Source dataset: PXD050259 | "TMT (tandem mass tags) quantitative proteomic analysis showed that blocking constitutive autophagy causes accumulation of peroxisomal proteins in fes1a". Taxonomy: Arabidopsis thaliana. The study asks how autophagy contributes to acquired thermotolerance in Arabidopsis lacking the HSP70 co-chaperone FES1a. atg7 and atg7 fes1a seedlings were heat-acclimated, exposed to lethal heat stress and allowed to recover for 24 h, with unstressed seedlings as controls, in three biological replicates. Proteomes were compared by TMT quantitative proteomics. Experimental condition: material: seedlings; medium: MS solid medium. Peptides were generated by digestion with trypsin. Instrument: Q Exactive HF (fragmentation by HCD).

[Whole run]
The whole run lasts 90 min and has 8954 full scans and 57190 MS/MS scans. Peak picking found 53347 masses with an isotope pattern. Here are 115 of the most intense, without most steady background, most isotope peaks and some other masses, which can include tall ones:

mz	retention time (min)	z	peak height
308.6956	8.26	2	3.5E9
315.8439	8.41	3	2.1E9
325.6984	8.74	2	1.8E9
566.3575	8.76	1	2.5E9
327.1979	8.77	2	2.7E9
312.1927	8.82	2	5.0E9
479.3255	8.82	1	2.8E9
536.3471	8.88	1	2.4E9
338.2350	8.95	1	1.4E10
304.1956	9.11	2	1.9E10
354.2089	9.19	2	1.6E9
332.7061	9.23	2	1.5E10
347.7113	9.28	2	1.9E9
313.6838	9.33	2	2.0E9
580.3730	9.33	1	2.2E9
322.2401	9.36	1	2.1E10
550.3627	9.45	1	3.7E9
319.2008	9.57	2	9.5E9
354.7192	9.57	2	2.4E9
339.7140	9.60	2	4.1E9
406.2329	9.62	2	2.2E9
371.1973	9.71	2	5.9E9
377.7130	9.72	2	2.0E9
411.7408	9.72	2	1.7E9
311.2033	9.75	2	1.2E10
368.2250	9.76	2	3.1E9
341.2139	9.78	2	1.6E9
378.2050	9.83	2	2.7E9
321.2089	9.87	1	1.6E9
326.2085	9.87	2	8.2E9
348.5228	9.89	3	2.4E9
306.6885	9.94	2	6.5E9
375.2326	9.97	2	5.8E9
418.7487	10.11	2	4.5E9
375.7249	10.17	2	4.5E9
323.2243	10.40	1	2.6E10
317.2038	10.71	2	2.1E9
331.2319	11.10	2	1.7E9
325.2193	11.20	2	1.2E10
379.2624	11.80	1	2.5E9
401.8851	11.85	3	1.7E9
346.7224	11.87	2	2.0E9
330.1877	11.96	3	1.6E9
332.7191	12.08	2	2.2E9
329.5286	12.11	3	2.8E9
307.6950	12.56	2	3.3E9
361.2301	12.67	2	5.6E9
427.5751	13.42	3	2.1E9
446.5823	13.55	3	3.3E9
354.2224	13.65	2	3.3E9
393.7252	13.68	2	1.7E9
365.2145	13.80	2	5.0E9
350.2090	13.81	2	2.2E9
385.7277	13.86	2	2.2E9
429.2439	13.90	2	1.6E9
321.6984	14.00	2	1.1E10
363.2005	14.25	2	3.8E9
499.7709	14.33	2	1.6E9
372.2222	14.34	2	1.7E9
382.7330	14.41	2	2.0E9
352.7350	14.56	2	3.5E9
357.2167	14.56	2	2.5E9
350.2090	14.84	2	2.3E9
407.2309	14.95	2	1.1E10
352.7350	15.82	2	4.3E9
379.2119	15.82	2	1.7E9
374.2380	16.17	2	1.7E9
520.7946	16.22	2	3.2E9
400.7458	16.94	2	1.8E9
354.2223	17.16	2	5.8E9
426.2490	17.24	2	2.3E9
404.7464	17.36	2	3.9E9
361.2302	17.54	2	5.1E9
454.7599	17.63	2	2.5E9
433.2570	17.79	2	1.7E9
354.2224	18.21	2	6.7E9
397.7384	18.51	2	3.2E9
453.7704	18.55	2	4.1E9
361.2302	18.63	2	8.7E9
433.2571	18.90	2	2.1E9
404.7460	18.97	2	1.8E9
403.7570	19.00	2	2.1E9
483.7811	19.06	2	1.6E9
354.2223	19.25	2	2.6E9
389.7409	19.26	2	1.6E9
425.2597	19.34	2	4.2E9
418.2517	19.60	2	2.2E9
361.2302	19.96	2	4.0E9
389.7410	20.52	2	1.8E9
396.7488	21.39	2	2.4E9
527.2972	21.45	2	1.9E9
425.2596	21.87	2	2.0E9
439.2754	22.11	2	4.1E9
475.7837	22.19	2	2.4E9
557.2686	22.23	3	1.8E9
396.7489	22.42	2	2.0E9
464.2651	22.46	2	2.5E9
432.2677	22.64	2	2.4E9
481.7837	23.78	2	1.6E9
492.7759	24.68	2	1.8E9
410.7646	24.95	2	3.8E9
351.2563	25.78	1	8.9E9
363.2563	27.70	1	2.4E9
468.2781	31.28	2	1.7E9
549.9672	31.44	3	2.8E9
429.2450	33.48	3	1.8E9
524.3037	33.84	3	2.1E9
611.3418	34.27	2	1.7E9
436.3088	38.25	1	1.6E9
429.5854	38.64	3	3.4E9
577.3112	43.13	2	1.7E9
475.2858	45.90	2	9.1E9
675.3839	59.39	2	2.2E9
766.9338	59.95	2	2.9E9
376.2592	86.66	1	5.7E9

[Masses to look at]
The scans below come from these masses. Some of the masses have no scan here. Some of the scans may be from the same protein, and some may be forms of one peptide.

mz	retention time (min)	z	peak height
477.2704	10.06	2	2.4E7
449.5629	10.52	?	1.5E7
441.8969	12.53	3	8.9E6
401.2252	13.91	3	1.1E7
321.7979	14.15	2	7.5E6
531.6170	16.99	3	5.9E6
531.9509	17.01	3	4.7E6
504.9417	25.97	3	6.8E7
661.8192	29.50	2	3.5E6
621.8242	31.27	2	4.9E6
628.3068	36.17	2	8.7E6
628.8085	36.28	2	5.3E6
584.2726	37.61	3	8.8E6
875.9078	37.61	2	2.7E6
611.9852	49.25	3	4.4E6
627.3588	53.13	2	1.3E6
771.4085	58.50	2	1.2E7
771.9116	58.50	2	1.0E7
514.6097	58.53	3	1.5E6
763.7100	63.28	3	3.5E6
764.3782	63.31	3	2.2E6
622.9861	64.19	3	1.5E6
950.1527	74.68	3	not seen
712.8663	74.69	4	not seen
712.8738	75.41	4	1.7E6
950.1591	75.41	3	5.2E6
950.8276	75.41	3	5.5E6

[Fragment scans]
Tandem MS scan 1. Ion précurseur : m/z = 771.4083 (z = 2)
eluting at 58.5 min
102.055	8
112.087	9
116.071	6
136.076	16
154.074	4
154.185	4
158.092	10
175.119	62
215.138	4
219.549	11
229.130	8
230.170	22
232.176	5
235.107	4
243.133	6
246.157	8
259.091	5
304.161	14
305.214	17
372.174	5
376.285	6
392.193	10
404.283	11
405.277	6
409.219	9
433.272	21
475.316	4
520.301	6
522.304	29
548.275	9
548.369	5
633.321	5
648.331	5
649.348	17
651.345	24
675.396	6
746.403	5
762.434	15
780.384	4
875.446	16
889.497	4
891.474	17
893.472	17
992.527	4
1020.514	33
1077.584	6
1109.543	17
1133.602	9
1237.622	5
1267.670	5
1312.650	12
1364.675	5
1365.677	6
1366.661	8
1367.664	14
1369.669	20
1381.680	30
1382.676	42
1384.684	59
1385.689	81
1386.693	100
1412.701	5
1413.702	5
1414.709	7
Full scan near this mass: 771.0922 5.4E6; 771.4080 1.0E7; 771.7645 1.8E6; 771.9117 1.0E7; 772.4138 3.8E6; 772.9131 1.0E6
Assignment: [TMTpro]-QSELEEIYAR
Conf.: 0.99
Source protein: 65-kDa microtubule-associated protein 1 (MAP65-1, Q9FLP0) (or a close relative)
Annotation:
102.055,imm E
112.087,imm R-NH3
136.076,imm Y
158.092,y1-NH3+
175.119,y1+
229.130,y2-NH3+
246.157,y2+
305.214,cleaved tag
372.174,internal ELE
392.193,y3-NH3+
405.277,a1+
409.219,y3+
433.272,b1+
520.301,b2+
522.304,y4+
649.348,b3+
651.345,y5+
762.434,b4+
780.384,y6+
891.474,b5+
893.472,y7+
992.527,a6+
1020.514,b6+
1109.543,y9+
1133.602,b7+
Further peaks fit a co-eluting peptide: [TMTpro]-VAEAVDK[TMTpro]DELTVEER [z=3] - y2+ 304.161, y5+ 633.321, b4+ 675.396, y6+ 746.403, y7+ 875.446, b6+ 889.497

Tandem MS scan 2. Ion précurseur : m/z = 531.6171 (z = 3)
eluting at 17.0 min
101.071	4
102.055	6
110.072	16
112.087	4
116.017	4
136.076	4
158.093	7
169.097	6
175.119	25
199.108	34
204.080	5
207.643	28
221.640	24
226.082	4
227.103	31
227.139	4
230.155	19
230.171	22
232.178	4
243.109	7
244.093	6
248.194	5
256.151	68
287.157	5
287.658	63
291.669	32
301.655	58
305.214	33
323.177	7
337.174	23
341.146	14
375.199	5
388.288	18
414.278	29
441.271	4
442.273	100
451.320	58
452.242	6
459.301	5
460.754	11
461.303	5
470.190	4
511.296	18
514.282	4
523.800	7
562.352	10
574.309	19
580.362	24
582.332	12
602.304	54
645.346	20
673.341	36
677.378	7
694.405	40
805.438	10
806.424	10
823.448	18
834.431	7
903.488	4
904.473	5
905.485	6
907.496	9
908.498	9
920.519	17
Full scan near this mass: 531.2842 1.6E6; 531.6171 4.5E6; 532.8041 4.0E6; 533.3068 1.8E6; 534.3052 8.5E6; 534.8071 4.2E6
Assignment: [TMTpro]-HC[Carbamidomethyl]APENEK[TMTpro]
Conf.: 0.99
Source protein: Probable methyltransferase PMT2 (At1g26850, B9DFI7)
Annotation:
102.055,imm E
110.072,imm H
169.097,internal AP
199.108,internal PE-CO
221.640,b1++
226.082,internal EN-H2O
227.103,internal PE
244.093,internal EN
301.655,b2++
305.214,cleaved tag
337.174,b3++
341.146,internal PEN
414.278,a1+
442.273,b1+
451.320,y1+
452.242,y5-NH3++
460.754,y5++
470.190,internal PENE
562.352,y2-H2O+
574.309,a2+
580.362,y2+
602.304,b2+
645.346,a3+
673.341,b3+
677.378,y3-NH3+
694.405,y3+
805.438,y4-H2O+
806.424,y4-NH3+
823.448,y4+

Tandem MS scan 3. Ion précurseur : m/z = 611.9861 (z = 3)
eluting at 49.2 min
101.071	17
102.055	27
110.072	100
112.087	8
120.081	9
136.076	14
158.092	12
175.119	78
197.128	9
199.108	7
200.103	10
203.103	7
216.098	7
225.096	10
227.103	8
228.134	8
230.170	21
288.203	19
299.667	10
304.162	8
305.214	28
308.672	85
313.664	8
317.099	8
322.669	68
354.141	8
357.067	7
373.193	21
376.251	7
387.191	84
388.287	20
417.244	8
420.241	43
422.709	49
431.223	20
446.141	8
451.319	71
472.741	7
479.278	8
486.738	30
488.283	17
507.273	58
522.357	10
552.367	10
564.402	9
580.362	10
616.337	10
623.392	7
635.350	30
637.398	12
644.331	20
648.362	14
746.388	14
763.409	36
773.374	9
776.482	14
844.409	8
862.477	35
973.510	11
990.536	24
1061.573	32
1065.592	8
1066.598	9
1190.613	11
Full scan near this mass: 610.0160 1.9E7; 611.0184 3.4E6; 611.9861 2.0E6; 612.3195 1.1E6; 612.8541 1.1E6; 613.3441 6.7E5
Assignment: [TMTpro]-DSHEAQVQFALER
Conf.: 0.99
Source protein: Probable methyltransferase PMT2 (At1g26850, B9DFI7)
Annotation:
101.071,imm Q
102.055,imm E
110.072,imm H
112.087,imm R-NH3
120.081,imm F
158.092,y1-NH3+
175.119,y1+
200.103,internal AQ
225.096,internal SH
228.134,internal QV
304.162,y2+
305.214,cleaved tag
313.664,b3-H2O++
322.669,b3++
354.141,internal SHE
387.191,b4++
417.244,y3+
420.241,b1+
422.709,b5++
479.278,a2+
486.738,b6++
488.283,y4+
507.273,b2+
616.337,a3+
635.350,y5+
644.331,b3+
746.388,y6-NH3+
763.409,y6+
773.374,b4+
844.409,b5+
862.477,y7+
973.510,y8-NH3+
990.536,y8+
1061.573,y9+
1190.613,y10+

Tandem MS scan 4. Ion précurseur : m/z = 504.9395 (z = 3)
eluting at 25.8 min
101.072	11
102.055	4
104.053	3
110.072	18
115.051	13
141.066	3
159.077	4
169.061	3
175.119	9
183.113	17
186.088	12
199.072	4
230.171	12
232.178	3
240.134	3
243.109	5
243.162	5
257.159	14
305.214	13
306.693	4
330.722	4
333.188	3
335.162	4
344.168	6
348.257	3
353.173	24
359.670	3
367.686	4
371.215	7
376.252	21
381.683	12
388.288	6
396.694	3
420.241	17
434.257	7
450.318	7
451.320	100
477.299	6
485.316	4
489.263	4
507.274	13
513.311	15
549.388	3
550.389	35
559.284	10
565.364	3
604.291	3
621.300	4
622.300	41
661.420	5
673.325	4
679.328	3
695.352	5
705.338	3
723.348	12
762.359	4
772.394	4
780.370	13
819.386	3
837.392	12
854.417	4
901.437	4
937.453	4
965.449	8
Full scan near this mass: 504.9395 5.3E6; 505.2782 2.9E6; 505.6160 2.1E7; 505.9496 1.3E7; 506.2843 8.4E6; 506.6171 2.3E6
Assignment: [TMTpro]-AHVEVNPESAR
Conf.: 0.99
Source protein: 65-kDa microtubule-associated protein 1 (MAP65-1, Q9FLP0)
Annotation:
102.055,imm E
110.072,imm H
175.119,y1+
257.159,b2++
305.214,cleaved tag
306.693,b3++
333.188,y3+
348.257,a1+
371.215,b4++
376.252,b1+
485.316,a2+
513.311,b2+
559.284,y5+
673.325,y6+
772.394,y7+
901.437,y8+

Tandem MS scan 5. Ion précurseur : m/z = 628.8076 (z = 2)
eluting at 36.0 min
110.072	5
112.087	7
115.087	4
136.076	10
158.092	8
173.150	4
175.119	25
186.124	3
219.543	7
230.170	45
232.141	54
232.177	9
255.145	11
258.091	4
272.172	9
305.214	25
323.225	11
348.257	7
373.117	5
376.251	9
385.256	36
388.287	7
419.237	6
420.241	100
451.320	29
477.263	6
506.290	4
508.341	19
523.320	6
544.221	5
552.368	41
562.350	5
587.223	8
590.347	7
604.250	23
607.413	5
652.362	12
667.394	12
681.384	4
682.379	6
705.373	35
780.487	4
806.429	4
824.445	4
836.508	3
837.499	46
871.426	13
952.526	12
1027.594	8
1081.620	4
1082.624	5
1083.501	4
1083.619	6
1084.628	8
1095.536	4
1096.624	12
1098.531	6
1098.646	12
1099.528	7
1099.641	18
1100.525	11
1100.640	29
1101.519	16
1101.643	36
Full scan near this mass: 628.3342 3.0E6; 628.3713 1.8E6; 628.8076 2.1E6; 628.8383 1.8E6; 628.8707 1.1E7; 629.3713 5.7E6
Assignment: [TMTpro]-AFEPC[Carbamidomethyl]DGR at M+1
Conf.: 0.98
Source protein: Probable methyltransferase PMT2 (At1g26850, B9DFI7)
Annotation:
112.087,imm R-NH3
158.092,y1-NH3+
175.119,y1+
232.141,y2+
305.214,cleaved tag
348.257,a1+
376.251,b1+
523.320,b2+
587.223,y5-NH3+
604.250,y5+
652.362,b3+

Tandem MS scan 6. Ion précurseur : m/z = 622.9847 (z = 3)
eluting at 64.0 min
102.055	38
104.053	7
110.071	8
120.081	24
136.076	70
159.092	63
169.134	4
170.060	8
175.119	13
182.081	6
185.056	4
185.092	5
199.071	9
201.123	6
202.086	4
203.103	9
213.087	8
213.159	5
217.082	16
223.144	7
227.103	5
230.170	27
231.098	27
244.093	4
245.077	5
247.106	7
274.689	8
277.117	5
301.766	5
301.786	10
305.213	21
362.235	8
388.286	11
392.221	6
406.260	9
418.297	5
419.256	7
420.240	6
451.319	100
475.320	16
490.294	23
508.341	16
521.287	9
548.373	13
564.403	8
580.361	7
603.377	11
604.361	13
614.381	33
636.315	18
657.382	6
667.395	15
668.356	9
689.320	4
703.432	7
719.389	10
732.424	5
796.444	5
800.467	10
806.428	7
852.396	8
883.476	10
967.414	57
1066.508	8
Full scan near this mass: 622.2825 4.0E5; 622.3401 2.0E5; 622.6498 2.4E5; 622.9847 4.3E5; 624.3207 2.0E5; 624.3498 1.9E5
Assignment: [TMTpro]-TDDTDDVWYK[TMTpro] at M+1
Conf.: 0.99
Source protein: Probable methyltransferase PMT2 (At1g26850, B9DFI7)
Annotation:
136.076,imm Y
159.092,imm W
199.071,internal DT-H2O
217.082,internal DT
305.213,cleaved tag
392.221,y3-NH3++
406.260,b1+
451.319,y1+
521.287,b2+
614.381,y2+
636.315,b3+
800.467,y3+
852.396,b5+
967.414,b6+

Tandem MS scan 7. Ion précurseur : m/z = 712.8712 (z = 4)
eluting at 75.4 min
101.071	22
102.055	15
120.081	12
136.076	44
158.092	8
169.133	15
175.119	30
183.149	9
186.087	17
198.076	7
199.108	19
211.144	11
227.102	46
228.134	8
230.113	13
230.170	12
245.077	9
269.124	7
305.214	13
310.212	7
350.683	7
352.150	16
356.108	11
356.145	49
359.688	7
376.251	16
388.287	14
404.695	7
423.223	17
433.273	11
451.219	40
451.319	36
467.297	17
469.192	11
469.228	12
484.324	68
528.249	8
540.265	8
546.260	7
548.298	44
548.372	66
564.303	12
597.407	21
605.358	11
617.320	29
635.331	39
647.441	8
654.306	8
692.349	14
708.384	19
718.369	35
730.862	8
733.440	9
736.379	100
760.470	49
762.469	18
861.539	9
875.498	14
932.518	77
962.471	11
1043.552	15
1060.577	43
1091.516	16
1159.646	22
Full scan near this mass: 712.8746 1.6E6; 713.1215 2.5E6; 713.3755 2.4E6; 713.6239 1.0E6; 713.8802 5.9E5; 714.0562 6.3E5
Assignment: [TMTpro]-AGDSTPEELANATQVQGDYLPIVR
Conf.: 0.99
Source protein: Large ribosomal subunit protein eL13z (RPL13B, P41127)
Annotation:
101.071,imm Q
102.055,imm E
136.076,imm Y
158.092,y1-NH3+
175.119,y1+
183.149,internal LP-CO
186.087,internal AN
199.108,internal TP
211.144,internal LP
227.102,internal PE
228.134,internal QV
230.113,internal TQ
305.214,cleaved tag
310.212,internal PIV
356.145,internal PEE
376.251,b1+
433.273,b2+
467.297,y4-NH3+
469.228,internal PEEL
484.324,y4+
540.265,internal PEELA
548.298,b3+
597.407,y5+
617.320,b4-H2O+
635.331,b4+
654.306,internal PEELAN
708.384,a5+
718.369,b5-H2O+
736.379,b5+
760.470,y6+
875.498,y7+
932.518,y8+
962.471,b7+
1043.552,y9-NH3+
1060.577,y9+
1091.516,b8+
1159.646,y10+

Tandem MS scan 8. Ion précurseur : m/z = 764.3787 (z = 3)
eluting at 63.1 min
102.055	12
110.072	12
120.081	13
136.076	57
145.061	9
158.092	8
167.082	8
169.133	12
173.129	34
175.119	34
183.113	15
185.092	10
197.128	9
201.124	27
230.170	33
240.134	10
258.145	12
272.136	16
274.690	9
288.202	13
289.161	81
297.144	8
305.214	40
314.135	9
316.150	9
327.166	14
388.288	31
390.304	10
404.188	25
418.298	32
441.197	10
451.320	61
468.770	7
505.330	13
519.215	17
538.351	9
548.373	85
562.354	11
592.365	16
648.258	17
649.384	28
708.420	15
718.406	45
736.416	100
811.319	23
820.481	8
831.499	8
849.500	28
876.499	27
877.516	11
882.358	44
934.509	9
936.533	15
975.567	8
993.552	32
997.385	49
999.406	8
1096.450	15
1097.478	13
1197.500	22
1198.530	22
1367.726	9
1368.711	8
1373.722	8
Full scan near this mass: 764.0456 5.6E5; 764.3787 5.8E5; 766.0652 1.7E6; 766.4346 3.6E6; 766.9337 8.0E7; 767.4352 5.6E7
Assignment: [TMTpro]-ISSGSISGVTVDAYEDDNR at M+2
Conf.: 0.99
Source protein: Probable methyltransferase PMT2 (At1g26850, B9DFI7)
Annotation:
102.055,imm E
136.076,imm Y
145.061,internal SG
158.092,y1-NH3+
173.129,internal SI-CO
175.119,y1+
183.113,internal SI-H2O
201.124,internal SI
240.134,internal GSI-H2O
258.145,internal GSI
272.136,y2-NH3+
289.161,y2+
305.214,cleaved tag
316.150,internal TVD
390.304,a1+
404.188,y3+
418.298,b1+
505.330,b2+
519.215,y4+
592.365,b3+
648.258,y5+
649.384,b4+
708.420,a5+
718.406,b5-H2O+
736.416,b5+
811.319,y6+
849.500,b6+
882.358,y7+
936.533,b7+
993.552,b8+
997.385,y8+
1096.450,y9+
1197.500,y10+

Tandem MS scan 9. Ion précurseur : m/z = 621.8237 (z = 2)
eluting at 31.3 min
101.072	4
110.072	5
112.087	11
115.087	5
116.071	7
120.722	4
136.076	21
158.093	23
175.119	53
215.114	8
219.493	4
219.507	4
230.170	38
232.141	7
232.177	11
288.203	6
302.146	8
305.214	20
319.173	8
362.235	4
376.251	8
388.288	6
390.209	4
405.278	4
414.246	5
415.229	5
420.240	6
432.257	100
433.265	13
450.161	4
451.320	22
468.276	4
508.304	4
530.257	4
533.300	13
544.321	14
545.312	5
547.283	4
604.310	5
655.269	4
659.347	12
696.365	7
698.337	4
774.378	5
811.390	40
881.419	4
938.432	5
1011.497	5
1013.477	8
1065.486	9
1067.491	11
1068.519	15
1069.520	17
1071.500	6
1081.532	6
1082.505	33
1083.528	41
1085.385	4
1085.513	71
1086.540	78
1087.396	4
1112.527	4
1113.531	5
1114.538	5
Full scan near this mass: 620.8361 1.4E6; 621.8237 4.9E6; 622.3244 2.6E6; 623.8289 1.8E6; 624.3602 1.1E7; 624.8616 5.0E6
Assignment: [TMTpro]-GGGGYDLSGR
Conf.: 0.99
Source protein: AT-hook motif nuclear-localized protein 14 (AHL14, A1L4X7)
Annotation:
112.087,imm R-NH3
136.076,imm Y
158.093,y1-NH3+
175.119,y1+
215.114,y2-NH3+
232.141,y2+
302.146,y3-NH3+
305.214,cleaved tag
319.173,y3+
362.235,b1+
414.246,y4-H2O+
415.229,y4-NH3+
432.257,y4+
530.257,y5-NH3+
533.300,b4+
547.283,y5+
696.365,b5+
811.390,b6+
881.419,y9+
1011.497,b8+
1068.519,b9+
1069.520,b9+ M+1

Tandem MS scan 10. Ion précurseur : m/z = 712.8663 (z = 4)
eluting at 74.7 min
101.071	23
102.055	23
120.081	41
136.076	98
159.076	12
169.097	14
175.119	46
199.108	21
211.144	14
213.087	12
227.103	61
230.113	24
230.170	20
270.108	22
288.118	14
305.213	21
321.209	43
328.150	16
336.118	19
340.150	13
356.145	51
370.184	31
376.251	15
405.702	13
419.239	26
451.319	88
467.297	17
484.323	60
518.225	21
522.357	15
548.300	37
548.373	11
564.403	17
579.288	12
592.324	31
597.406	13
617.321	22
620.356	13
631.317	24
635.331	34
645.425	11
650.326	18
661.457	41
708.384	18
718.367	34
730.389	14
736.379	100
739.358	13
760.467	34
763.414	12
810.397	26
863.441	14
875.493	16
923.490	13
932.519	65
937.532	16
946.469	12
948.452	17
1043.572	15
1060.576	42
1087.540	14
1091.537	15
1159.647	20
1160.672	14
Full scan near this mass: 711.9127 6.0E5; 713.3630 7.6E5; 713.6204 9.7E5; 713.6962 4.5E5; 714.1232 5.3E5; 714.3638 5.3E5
Same precursor as scan 7. Recurring here: scan 7's y1+, y4+, y5+, y6+, y7+, y8+, y9+ and y10+.
Assignment: [TMTpro]-AGDSTPEELANATQVQGDYLPIVR
Conf.: 0.90
Source protein: Large ribosomal subunit protein eL13z (RPL13B, P41127)
Annotation:
101.071,imm Q
102.055,imm E
136.076,imm Y
175.119,y1+
199.108,internal TP
211.144,internal LP
227.103,internal PE
230.113,internal TQ
305.213,cleaved tag
328.150,internal TPE
336.118,internal GDY
356.145,internal PEE
376.251,b1+
467.297,y4-NH3+
484.323,y4+
548.300,b3+
597.406,y5+
617.321,b4-H2O+
635.331,b4+
708.384,a5+
718.367,b5-H2O+
736.379,b5+
760.467,y6+
875.493,y7+
932.519,y8+
1060.576,y9+
1159.647,y10+
Further peaks fit a co-eluting peptide: [TMTpro]-SIDAGDYDYAIAFQER [z=3] - y4+ 579.288, b3+ 620.356, y5+ 650.326, b6+ 863.441

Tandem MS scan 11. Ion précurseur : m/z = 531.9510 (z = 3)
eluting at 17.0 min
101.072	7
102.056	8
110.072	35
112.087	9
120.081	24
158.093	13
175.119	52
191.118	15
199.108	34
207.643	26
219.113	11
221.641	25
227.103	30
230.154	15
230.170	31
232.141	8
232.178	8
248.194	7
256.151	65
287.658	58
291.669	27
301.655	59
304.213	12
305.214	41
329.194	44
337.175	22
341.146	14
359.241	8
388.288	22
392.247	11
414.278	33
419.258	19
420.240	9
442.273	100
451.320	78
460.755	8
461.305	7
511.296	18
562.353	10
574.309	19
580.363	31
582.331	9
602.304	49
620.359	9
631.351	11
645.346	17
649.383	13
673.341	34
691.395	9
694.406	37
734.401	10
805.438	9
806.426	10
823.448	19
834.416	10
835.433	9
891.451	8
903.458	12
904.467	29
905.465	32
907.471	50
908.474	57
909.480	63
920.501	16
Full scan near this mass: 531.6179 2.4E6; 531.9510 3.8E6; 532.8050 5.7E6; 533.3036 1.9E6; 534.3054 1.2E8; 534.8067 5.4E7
Assignment: [TMTpro]-HC[Carbamidomethyl]APENEK[TMTpro] at M+1
Conf.: 0.99
Source protein: Probable methyltransferase PMT2 (At1g26850, B9DFI7)
Annotation:
102.056,imm E
110.072,imm H
221.641,b1++
301.655,b2++
305.214,cleaved tag
337.175,b3++
341.146,internal PEN
414.278,a1+
442.273,b1+
451.320,y1+
460.755,y5++
562.353,y2-H2O+
574.309,a2+
580.363,y2+
602.304,b2+
645.346,a3+
673.341,b3+
694.406,y3+
805.438,y4-H2O+
806.426,y4-NH3+
823.448,y4+
920.501,y5+

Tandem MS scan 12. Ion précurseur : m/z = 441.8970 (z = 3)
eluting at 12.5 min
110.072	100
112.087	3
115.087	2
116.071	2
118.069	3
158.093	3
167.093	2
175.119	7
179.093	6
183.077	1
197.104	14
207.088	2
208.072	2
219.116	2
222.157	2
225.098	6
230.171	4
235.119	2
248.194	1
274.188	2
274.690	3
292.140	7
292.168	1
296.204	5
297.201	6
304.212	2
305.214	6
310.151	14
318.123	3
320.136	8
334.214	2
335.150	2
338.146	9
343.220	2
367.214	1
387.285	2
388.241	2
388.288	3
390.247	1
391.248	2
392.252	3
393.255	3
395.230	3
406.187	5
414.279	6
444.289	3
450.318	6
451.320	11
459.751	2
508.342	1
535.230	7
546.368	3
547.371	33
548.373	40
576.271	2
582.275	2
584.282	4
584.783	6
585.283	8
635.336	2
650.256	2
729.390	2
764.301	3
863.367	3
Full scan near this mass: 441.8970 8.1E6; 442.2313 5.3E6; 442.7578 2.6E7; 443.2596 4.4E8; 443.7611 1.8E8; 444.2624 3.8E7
Assignment: [TMTpro]-RVNDEAC[Carbamidomethyl]R
Conf.: 0.90
Source protein: Probable methyltransferase PMT2 (At1g26850, B9DFI7)
Annotation:
112.087,imm R-NH3
158.093,y1-NH3+
175.119,y1+
305.214,cleaved tag
318.123,y2-NH3+
335.150,y2+
395.230,b4++
406.187,y3+
459.751,b5++
535.230,y4+
650.256,y5+
764.301,y6+
863.367,y7+

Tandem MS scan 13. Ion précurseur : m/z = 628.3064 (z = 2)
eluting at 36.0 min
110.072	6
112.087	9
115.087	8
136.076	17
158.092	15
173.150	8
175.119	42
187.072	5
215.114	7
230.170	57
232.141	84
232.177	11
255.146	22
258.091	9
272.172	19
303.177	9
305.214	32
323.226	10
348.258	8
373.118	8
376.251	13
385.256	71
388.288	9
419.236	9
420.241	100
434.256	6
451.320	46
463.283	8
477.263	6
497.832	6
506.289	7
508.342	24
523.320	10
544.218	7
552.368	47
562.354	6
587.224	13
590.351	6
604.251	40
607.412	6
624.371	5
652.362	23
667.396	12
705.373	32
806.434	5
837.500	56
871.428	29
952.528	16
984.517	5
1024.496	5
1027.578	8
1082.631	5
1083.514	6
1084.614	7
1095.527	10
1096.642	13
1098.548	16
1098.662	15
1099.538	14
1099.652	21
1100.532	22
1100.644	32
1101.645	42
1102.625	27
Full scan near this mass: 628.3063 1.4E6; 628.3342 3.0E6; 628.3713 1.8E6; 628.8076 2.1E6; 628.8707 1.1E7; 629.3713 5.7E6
Assignment: [TMTpro]-AFEPC[Carbamidomethyl]DGR
Conf.: 0.98
Source protein: Probable methyltransferase PMT2 (At1g26850, B9DFI7)
Annotation:
112.087,imm R-NH3
158.092,y1-NH3+
175.119,y1+
215.114,y2-NH3+
232.141,y2+
305.214,cleaved tag
348.258,a1+
373.118,internal PC[Carbamidomethyl]D
376.251,b1+
523.320,b2+
587.224,y5-NH3+
604.251,y5+
624.371,a3+
652.362,b3+

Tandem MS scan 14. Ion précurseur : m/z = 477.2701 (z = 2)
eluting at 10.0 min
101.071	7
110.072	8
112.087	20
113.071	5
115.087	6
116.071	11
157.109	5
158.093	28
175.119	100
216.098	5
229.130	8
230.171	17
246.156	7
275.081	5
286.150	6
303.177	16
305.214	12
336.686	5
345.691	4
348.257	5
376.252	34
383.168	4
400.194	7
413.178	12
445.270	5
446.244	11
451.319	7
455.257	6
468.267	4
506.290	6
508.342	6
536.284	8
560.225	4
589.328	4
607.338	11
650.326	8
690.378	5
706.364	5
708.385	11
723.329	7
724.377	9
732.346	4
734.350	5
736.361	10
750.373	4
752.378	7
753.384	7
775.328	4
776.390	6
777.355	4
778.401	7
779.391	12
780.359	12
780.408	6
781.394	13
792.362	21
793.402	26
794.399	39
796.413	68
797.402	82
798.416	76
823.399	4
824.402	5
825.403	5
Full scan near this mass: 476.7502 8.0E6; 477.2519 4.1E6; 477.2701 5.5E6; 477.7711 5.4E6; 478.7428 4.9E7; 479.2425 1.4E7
Assignment: [TMTpro]-GSGTTAR
Conf.: 0.95
Source protein: At5g08400/F8L15_130 (At5g08400, Q8VZD1)
Annotation:
112.087,imm R-NH3
157.109,y1-H2O+
158.093,y1-NH3+
175.119,y1+
229.130,y2-NH3+
246.156,y2+
305.214,cleaved tag
468.267,parent-H2O++
506.290,b3+
589.328,b4-H2O+
607.338,b4+
690.378,b5-H2O+
708.385,b5+

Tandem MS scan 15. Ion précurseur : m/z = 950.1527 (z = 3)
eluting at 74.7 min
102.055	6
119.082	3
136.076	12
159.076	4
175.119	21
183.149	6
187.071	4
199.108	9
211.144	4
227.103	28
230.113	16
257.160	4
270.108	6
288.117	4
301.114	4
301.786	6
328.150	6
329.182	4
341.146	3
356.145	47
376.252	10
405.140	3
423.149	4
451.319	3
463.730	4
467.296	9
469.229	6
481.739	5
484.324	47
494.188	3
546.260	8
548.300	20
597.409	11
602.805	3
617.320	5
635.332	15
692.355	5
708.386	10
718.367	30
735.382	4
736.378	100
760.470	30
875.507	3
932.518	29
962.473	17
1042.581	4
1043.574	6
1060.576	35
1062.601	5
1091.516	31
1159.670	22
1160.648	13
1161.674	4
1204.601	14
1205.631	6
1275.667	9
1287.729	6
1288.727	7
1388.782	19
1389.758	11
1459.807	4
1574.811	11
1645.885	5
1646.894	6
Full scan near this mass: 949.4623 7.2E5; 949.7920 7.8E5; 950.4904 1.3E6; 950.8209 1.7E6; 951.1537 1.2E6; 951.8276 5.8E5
The same neutral mass as scan 10, at another charge and at about the same time. Recurring here: scan 10's b4+, b5+, y1+, y4+, y5+, y6+, y8+ and y9+.
Assignment: [TMTpro]-AGDSTPEELANATQVQGDYLPIVR
Conf.: 0.90
Source protein: Large ribosomal subunit protein eL13z (RPL13B, P41127)
Annotation:
102.055,imm E
136.076,imm Y
175.119,y1+
183.149,internal LP-CO
199.108,internal TP
211.144,internal LP
227.103,internal PE
230.113,internal TQ
257.160,y2-NH3+
301.114,internal QGD
328.150,internal TPE
329.182,internal TQV
356.145,internal PEE
376.252,b1+
467.296,y4-NH3+
469.229,internal PEEL
484.324,y4+
548.300,b3+
597.409,y5+
617.320,b4-H2O+
635.332,b4+
708.386,a5+
718.367,b5-H2O+
736.378,b5+
760.470,y6+
932.518,y8+
962.473,b7+
1060.576,y9+
1091.516,b8+
1204.601,b9+

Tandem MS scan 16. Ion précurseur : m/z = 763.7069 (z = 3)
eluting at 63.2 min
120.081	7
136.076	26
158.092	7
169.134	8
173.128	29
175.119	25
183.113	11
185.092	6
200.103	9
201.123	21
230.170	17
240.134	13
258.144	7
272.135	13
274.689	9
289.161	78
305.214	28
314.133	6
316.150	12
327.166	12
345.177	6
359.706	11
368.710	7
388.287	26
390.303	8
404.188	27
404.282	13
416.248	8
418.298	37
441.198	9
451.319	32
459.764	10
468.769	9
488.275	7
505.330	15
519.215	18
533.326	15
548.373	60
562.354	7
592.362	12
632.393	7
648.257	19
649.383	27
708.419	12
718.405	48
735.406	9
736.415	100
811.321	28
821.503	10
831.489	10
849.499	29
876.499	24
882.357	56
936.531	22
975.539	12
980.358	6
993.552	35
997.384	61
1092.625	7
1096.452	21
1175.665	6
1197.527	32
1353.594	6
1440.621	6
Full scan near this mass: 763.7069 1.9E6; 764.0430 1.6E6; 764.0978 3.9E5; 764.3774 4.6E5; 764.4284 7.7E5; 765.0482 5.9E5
Assignment: [TMTpro]-ISSGSISGVTVDAYEDDNR
Conf.: 0.99
Source protein: Probable methyltransferase PMT2 (At1g26850, B9DFI7)
Annotation:
136.076,imm Y
158.092,y1-NH3+
173.128,internal SI-CO
175.119,y1+
183.113,internal SI-H2O
201.123,internal SI
240.134,internal GSI-H2O
258.144,internal GSI
272.135,y2-NH3+
289.161,y2+
305.214,cleaved tag
316.150,internal TVD
345.177,internal SGSI
390.303,a1+
404.188,y3+
418.298,b1+
505.330,b2+
519.215,y4+
592.362,b3+
648.257,y5+
649.383,b4+
708.419,a5+
718.405,b5-H2O+
736.415,b5+
811.321,y6+
821.503,a6+
831.489,b6-H2O+
849.499,b6+
882.357,y7+
936.531,b7+
975.539,b8-H2O+
980.358,y8-NH3+
993.552,b8+
997.384,y8+
1092.625,b9+
1096.452,y9+
1175.665,b10-H2O+
1353.594,y12+
1440.621,y13+

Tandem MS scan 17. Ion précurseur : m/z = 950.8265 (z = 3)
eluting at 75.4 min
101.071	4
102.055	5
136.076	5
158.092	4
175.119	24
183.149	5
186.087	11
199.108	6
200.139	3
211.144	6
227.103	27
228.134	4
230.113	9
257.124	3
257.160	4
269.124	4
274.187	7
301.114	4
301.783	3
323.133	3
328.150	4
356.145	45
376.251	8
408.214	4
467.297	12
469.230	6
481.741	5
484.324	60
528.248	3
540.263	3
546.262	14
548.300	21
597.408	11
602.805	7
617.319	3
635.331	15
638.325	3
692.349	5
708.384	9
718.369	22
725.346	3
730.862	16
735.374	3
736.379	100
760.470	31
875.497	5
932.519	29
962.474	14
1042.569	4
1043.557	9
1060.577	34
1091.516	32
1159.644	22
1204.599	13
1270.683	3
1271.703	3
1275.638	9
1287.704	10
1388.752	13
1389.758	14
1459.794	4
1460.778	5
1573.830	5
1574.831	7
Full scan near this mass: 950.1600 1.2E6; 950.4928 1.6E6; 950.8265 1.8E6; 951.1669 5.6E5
Assignment: [TMTpro]-AGDSTPEELANATQVQGDYLPIVR at M+2
Conf.: 0.99
Source protein: Large ribosomal subunit protein eL13z (RPL13B, P41127)
Annotation:
101.071,imm Q
102.055,imm E
136.076,imm Y
158.092,y1-NH3+
175.119,y1+
183.149,internal LP-CO
186.087,internal AN
199.108,internal TP
200.139,internal QV-CO
211.144,internal LP
227.103,internal PE
228.134,internal QV
230.113,internal TQ
257.124,internal ANA
257.160,y2-NH3+
274.187,y2+
301.114,internal QGD
328.150,internal TPE
356.145,internal PEE
376.251,b1+
467.297,y4-NH3+
469.230,internal PEEL
484.324,y4+
540.263,internal PEELA
548.300,b3+
597.408,y5+
617.319,b4-H2O+
635.331,b4+
708.384,a5+
718.369,b5-H2O+
736.379,b5+
760.470,y6+
875.497,y7+
932.519,y8+
962.474,b7+
1042.569,y9-H2O+
1043.557,y9-NH3+
1060.577,y9+
1091.516,b8+
1159.644,y10+
1204.599,b9+
1270.683,y11-NH3+
1275.638,b10+
1287.704,y11+
1388.752,y12+
1389.758,y12+ M+1
1459.794,y13+
1573.830,y14+
1574.831,y14+ M+1

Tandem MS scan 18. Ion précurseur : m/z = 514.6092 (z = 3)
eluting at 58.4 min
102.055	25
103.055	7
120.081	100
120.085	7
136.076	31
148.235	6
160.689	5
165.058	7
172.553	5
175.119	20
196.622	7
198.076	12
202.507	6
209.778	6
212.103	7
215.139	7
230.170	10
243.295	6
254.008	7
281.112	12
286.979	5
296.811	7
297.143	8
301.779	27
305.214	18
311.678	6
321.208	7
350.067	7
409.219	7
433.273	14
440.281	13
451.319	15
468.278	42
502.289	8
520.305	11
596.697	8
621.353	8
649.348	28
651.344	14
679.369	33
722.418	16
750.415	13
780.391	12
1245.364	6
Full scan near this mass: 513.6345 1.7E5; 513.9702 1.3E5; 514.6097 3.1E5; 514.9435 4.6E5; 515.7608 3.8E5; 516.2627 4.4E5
The same neutral mass as scan 1, in a different charge state and at about the same time. Recurring here: scan 1's b1+, b2+, b3+, y1+, y3+, y5+ and y6+.
Assignment: [TMTpro]-QSELEEIYAR
Conf.: 0.99
Source protein: 65-kDa microtubule-associated protein 1 (MAP65-1, Q9FLP0) (or a close relative)
Annotation:
102.055,imm E
136.076,imm Y
175.119,y1+
305.214,cleaved tag
409.219,y3+
433.273,b1+
502.289,b2-H2O+
520.305,b2+
621.353,a3+
649.348,b3+
651.344,y5+
780.391,y6+

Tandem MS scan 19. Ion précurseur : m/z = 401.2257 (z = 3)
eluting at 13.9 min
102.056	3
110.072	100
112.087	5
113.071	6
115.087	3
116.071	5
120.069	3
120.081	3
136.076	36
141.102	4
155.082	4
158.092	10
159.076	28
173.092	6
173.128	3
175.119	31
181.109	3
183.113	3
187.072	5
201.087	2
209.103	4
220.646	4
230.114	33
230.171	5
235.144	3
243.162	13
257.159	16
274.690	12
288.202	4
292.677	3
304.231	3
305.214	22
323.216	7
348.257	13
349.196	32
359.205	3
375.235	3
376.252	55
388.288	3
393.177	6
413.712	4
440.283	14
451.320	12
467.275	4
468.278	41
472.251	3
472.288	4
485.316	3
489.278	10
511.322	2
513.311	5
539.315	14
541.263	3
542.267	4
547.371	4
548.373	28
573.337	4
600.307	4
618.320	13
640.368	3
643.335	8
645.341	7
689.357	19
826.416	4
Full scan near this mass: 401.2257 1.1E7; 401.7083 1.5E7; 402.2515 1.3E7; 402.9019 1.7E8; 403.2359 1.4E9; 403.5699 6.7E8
Assignment: [TMTpro]-AHAENSLR
Conf.: 0.99
Source protein: ARM repeat superfamily protein (At5g06120, F4K2C1)
Annotation:
102.056,imm E
110.072,imm H
112.087,imm R-NH3
158.092,y1-NH3+
173.092,internal AE-CO
175.119,y1+
181.109,internal HA-CO
201.087,internal AE
209.103,internal HA
257.159,b2++
288.202,y2+
292.677,b3++
305.214,cleaved tag
348.257,a1+
375.235,y3+
376.252,b1+
413.712,y7++
472.251,y4-NH3+
485.316,a2+
489.278,y4+
513.311,b2+
600.307,y5-H2O+
618.320,y5+
689.357,y6+
826.416,y7+

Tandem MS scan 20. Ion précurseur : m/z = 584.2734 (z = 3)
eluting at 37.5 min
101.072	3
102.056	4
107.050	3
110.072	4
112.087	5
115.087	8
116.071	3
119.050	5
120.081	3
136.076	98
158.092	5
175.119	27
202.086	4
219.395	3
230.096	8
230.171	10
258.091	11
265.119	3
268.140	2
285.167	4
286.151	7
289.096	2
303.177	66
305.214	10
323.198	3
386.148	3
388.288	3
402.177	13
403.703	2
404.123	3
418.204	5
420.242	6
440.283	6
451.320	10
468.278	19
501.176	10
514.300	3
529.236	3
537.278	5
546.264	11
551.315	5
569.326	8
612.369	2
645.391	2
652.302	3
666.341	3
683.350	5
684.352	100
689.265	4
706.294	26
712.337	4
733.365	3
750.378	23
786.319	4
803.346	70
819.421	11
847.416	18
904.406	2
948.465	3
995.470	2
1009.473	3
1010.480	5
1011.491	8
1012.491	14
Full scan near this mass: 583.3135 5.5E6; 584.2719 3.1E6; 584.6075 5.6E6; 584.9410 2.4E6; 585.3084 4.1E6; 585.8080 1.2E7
Assignment: [TMTpro]-YTDYTPC[Carbamidomethyl]QDQR
Conf.: 0.99
Source protein: Probable methyltransferase PMT2 (At1g26850, B9DFI7)
Annotation:
101.072,imm Q
112.087,imm R-NH3
136.076,imm Y
158.092,y1-NH3+
175.119,y1+
230.096,internal PC[Carbamidomethyl]-CO
258.091,internal PC[Carbamidomethyl]
265.119,y4-NH3++
285.167,y2-H2O+
286.151,y2-NH3+
289.096,internal C[Carbamidomethyl]Q
303.177,y2+
305.214,cleaved tag
386.148,internal PC[Carbamidomethyl]Q
402.177,y6++
404.123,internal C[Carbamidomethyl]QD
418.204,y3+
440.283,a1+
468.278,b1+
501.176,internal PC[Carbamidomethyl]QD
529.236,y4-NH3+
546.264,y4+
551.315,b2-H2O+
569.326,b2+
666.341,b3-H2O+
684.352,b3+
689.265,y5-NH3+
706.294,y5+
786.319,y6-NH3+
803.346,y6+
819.421,a4+
847.416,b4+
948.465,b5+

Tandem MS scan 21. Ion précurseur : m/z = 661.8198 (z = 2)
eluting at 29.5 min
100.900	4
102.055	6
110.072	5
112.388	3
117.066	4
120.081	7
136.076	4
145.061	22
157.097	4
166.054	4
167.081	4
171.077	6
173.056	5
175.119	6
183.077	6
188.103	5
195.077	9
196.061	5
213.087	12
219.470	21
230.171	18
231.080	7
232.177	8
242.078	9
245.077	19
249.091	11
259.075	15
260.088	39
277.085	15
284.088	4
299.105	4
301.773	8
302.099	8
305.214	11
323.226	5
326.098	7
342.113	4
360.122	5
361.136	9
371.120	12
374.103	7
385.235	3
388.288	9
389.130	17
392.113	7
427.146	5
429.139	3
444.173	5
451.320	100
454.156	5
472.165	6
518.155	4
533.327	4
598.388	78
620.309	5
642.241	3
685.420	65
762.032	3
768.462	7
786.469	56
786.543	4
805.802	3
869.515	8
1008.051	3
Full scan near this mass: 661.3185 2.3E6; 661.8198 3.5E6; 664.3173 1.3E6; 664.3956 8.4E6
Assignment: not identified

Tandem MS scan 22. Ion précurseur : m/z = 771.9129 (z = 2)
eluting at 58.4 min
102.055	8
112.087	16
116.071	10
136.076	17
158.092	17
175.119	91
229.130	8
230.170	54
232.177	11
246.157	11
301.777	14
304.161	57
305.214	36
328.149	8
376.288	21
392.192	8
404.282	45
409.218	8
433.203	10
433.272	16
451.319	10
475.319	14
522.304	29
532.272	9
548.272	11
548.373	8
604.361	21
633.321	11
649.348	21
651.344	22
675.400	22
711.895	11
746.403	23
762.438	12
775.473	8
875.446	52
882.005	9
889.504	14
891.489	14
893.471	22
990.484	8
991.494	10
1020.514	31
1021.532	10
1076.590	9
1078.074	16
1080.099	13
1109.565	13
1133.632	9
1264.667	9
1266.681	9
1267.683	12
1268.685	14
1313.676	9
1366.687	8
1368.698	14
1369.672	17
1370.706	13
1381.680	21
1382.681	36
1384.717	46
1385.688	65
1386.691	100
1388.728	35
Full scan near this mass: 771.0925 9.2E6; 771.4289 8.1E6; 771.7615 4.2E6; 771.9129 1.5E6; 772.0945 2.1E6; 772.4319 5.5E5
Assignment: [TMTpro]-QSELEEIYAR at M+1
Conf.: 0.99
Source protein: 65-kDa microtubule-associated protein 1 (MAP65-1, Q9FLP0) (or a close relative)
Annotation:
102.055,imm E
112.087,imm R-NH3
136.076,imm Y
158.092,y1-NH3+
175.119,y1+
229.130,y2-NH3+
246.157,y2+
305.214,cleaved tag
392.192,y3-NH3+
409.218,y3+
433.272,b1+
522.304,y4+
649.348,b3+
651.344,y5+
762.438,b4+
891.489,b5+
893.471,y7+
1020.514,b6+
1109.565,y9+

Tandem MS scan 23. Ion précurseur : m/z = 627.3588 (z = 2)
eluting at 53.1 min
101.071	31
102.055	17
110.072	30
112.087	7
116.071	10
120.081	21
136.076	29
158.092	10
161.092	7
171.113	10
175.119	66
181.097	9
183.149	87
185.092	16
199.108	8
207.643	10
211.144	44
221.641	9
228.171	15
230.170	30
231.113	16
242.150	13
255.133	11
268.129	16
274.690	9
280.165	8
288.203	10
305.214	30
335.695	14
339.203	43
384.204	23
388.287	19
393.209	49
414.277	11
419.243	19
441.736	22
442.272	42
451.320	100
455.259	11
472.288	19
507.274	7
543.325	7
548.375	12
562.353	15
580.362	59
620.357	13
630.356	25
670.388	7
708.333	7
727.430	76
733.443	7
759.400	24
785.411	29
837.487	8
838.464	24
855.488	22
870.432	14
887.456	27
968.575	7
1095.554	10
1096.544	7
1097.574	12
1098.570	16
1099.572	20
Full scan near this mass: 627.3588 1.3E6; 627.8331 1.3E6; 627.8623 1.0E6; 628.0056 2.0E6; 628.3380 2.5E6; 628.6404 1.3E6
Assignment: TSPLQFEK[TMTpro]
Conf.: 0.98
Source protein: Probable glutathione peroxidase 2 (GPX2, O04922)
Annotation:
101.071,imm Q
102.055,imm E
120.081,imm F
161.092,a2+
268.129,b3-H2O+
305.214,cleaved tag
339.203,internal PLQ
419.243,y4-H2O++
451.320,y1+
562.353,y2-H2O+
580.362,y2+
727.430,y3+
838.464,y4-NH3+
855.488,y4+
968.575,y5+

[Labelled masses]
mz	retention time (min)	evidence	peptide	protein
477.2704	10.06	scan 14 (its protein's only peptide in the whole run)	[TMTpro]-GSGTTAR	At5g08400/F8L15_130 (Q8VZD1) (rests on one peptide)
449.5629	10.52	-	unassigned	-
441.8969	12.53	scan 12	[TMTpro]-RVNDEAC[Carbamidomethyl]R	At1g26850
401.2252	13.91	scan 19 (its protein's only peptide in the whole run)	[TMTpro]-AHAENSLR	ARM repeat superfamily protein (F4K2C1) (rests on one peptide)
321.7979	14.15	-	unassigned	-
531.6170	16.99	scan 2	[TMTpro]-HC[Carbamidomethyl]APENEK[TMTpro]	At1g26850
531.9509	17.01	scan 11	[TMTpro]-HC[Carbamidomethyl]APENEK[TMTpro] at M+1	At1g26850
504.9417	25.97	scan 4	[TMTpro]-AHVEVNPESAR	MAP65-1
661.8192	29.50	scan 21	unassigned	-
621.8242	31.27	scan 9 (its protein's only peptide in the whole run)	[TMTpro]-GGGGYDLSGR	AHL14 (rests on one peptide)
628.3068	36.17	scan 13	[TMTpro]-AFEPC[Carbamidomethyl]DGR	At1g26850
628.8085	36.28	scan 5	[TMTpro]-AFEPC[Carbamidomethyl]DGR at M+1	At1g26850
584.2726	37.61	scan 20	[TMTpro]-YTDYTPC[Carbamidomethyl]QDQR	At1g26850
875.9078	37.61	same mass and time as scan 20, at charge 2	[TMTpro]-YTDYTPC[Carbamidomethyl]QDQR	At1g26850
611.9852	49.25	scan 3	[TMTpro]-DSHEAQVQFALER	At1g26850
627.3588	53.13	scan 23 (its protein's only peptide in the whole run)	TSPLQFEK[TMTpro]	GPX2 (rests on one peptide)
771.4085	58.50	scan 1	[TMTpro]-QSELEEIYAR	MAP65-1 (or a close relative)
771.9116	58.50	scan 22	[TMTpro]-QSELEEIYAR at M+1	MAP65-1 (or a close relative)
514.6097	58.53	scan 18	[TMTpro]-QSELEEIYAR	MAP65-1 (or a close relative)
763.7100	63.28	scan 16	[TMTpro]-ISSGSISGVTVDAYEDDNR	At1g26850
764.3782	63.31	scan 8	[TMTpro]-ISSGSISGVTVDAYEDDNR at M+2	At1g26850
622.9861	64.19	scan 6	[TMTpro]-TDDTDDVWYK[TMTpro] at M+1	At1g26850
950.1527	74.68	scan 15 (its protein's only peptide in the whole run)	[TMTpro]-AGDSTPEELANATQVQGDYLPIVR	RPL13B (rests on one peptide)
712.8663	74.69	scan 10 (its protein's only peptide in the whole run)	[TMTpro]-AGDSTPEELANATQVQGDYLPIVR	RPL13B (rests on one peptide)
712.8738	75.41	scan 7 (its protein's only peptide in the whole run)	[TMTpro]-AGDSTPEELANATQVQGDYLPIVR	RPL13B (rests on one peptide)
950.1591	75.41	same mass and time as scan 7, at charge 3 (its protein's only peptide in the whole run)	[TMTpro]-AGDSTPEELANATQVQGDYLPIVR	RPL13B (rests on one peptide)
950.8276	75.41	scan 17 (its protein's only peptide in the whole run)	[TMTpro]-AGDSTPEELANATQVQGDYLPIVR at M+2	RPL13B (rests on one peptide)

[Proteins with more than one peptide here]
- Scans 1, 4, 18 and 22: 2 peptides of 65-kDa microtubule-associated protein 1 (MAP65-1, Q9FLP0). These scans cover residues 322-342 of its 587 residues. 1 of the peptides could also come from a close relative.
- Scans 2, 3, 5, 6, 8, 11, 12, 13, 16 and 20: 7 peptides of Probable methyltransferase PMT2 (At1g26850, B9DFI7). These scans cover residues 85-103, 119-126, 239-251, 359-366, 379-388 and 425-443 of its 616 residues.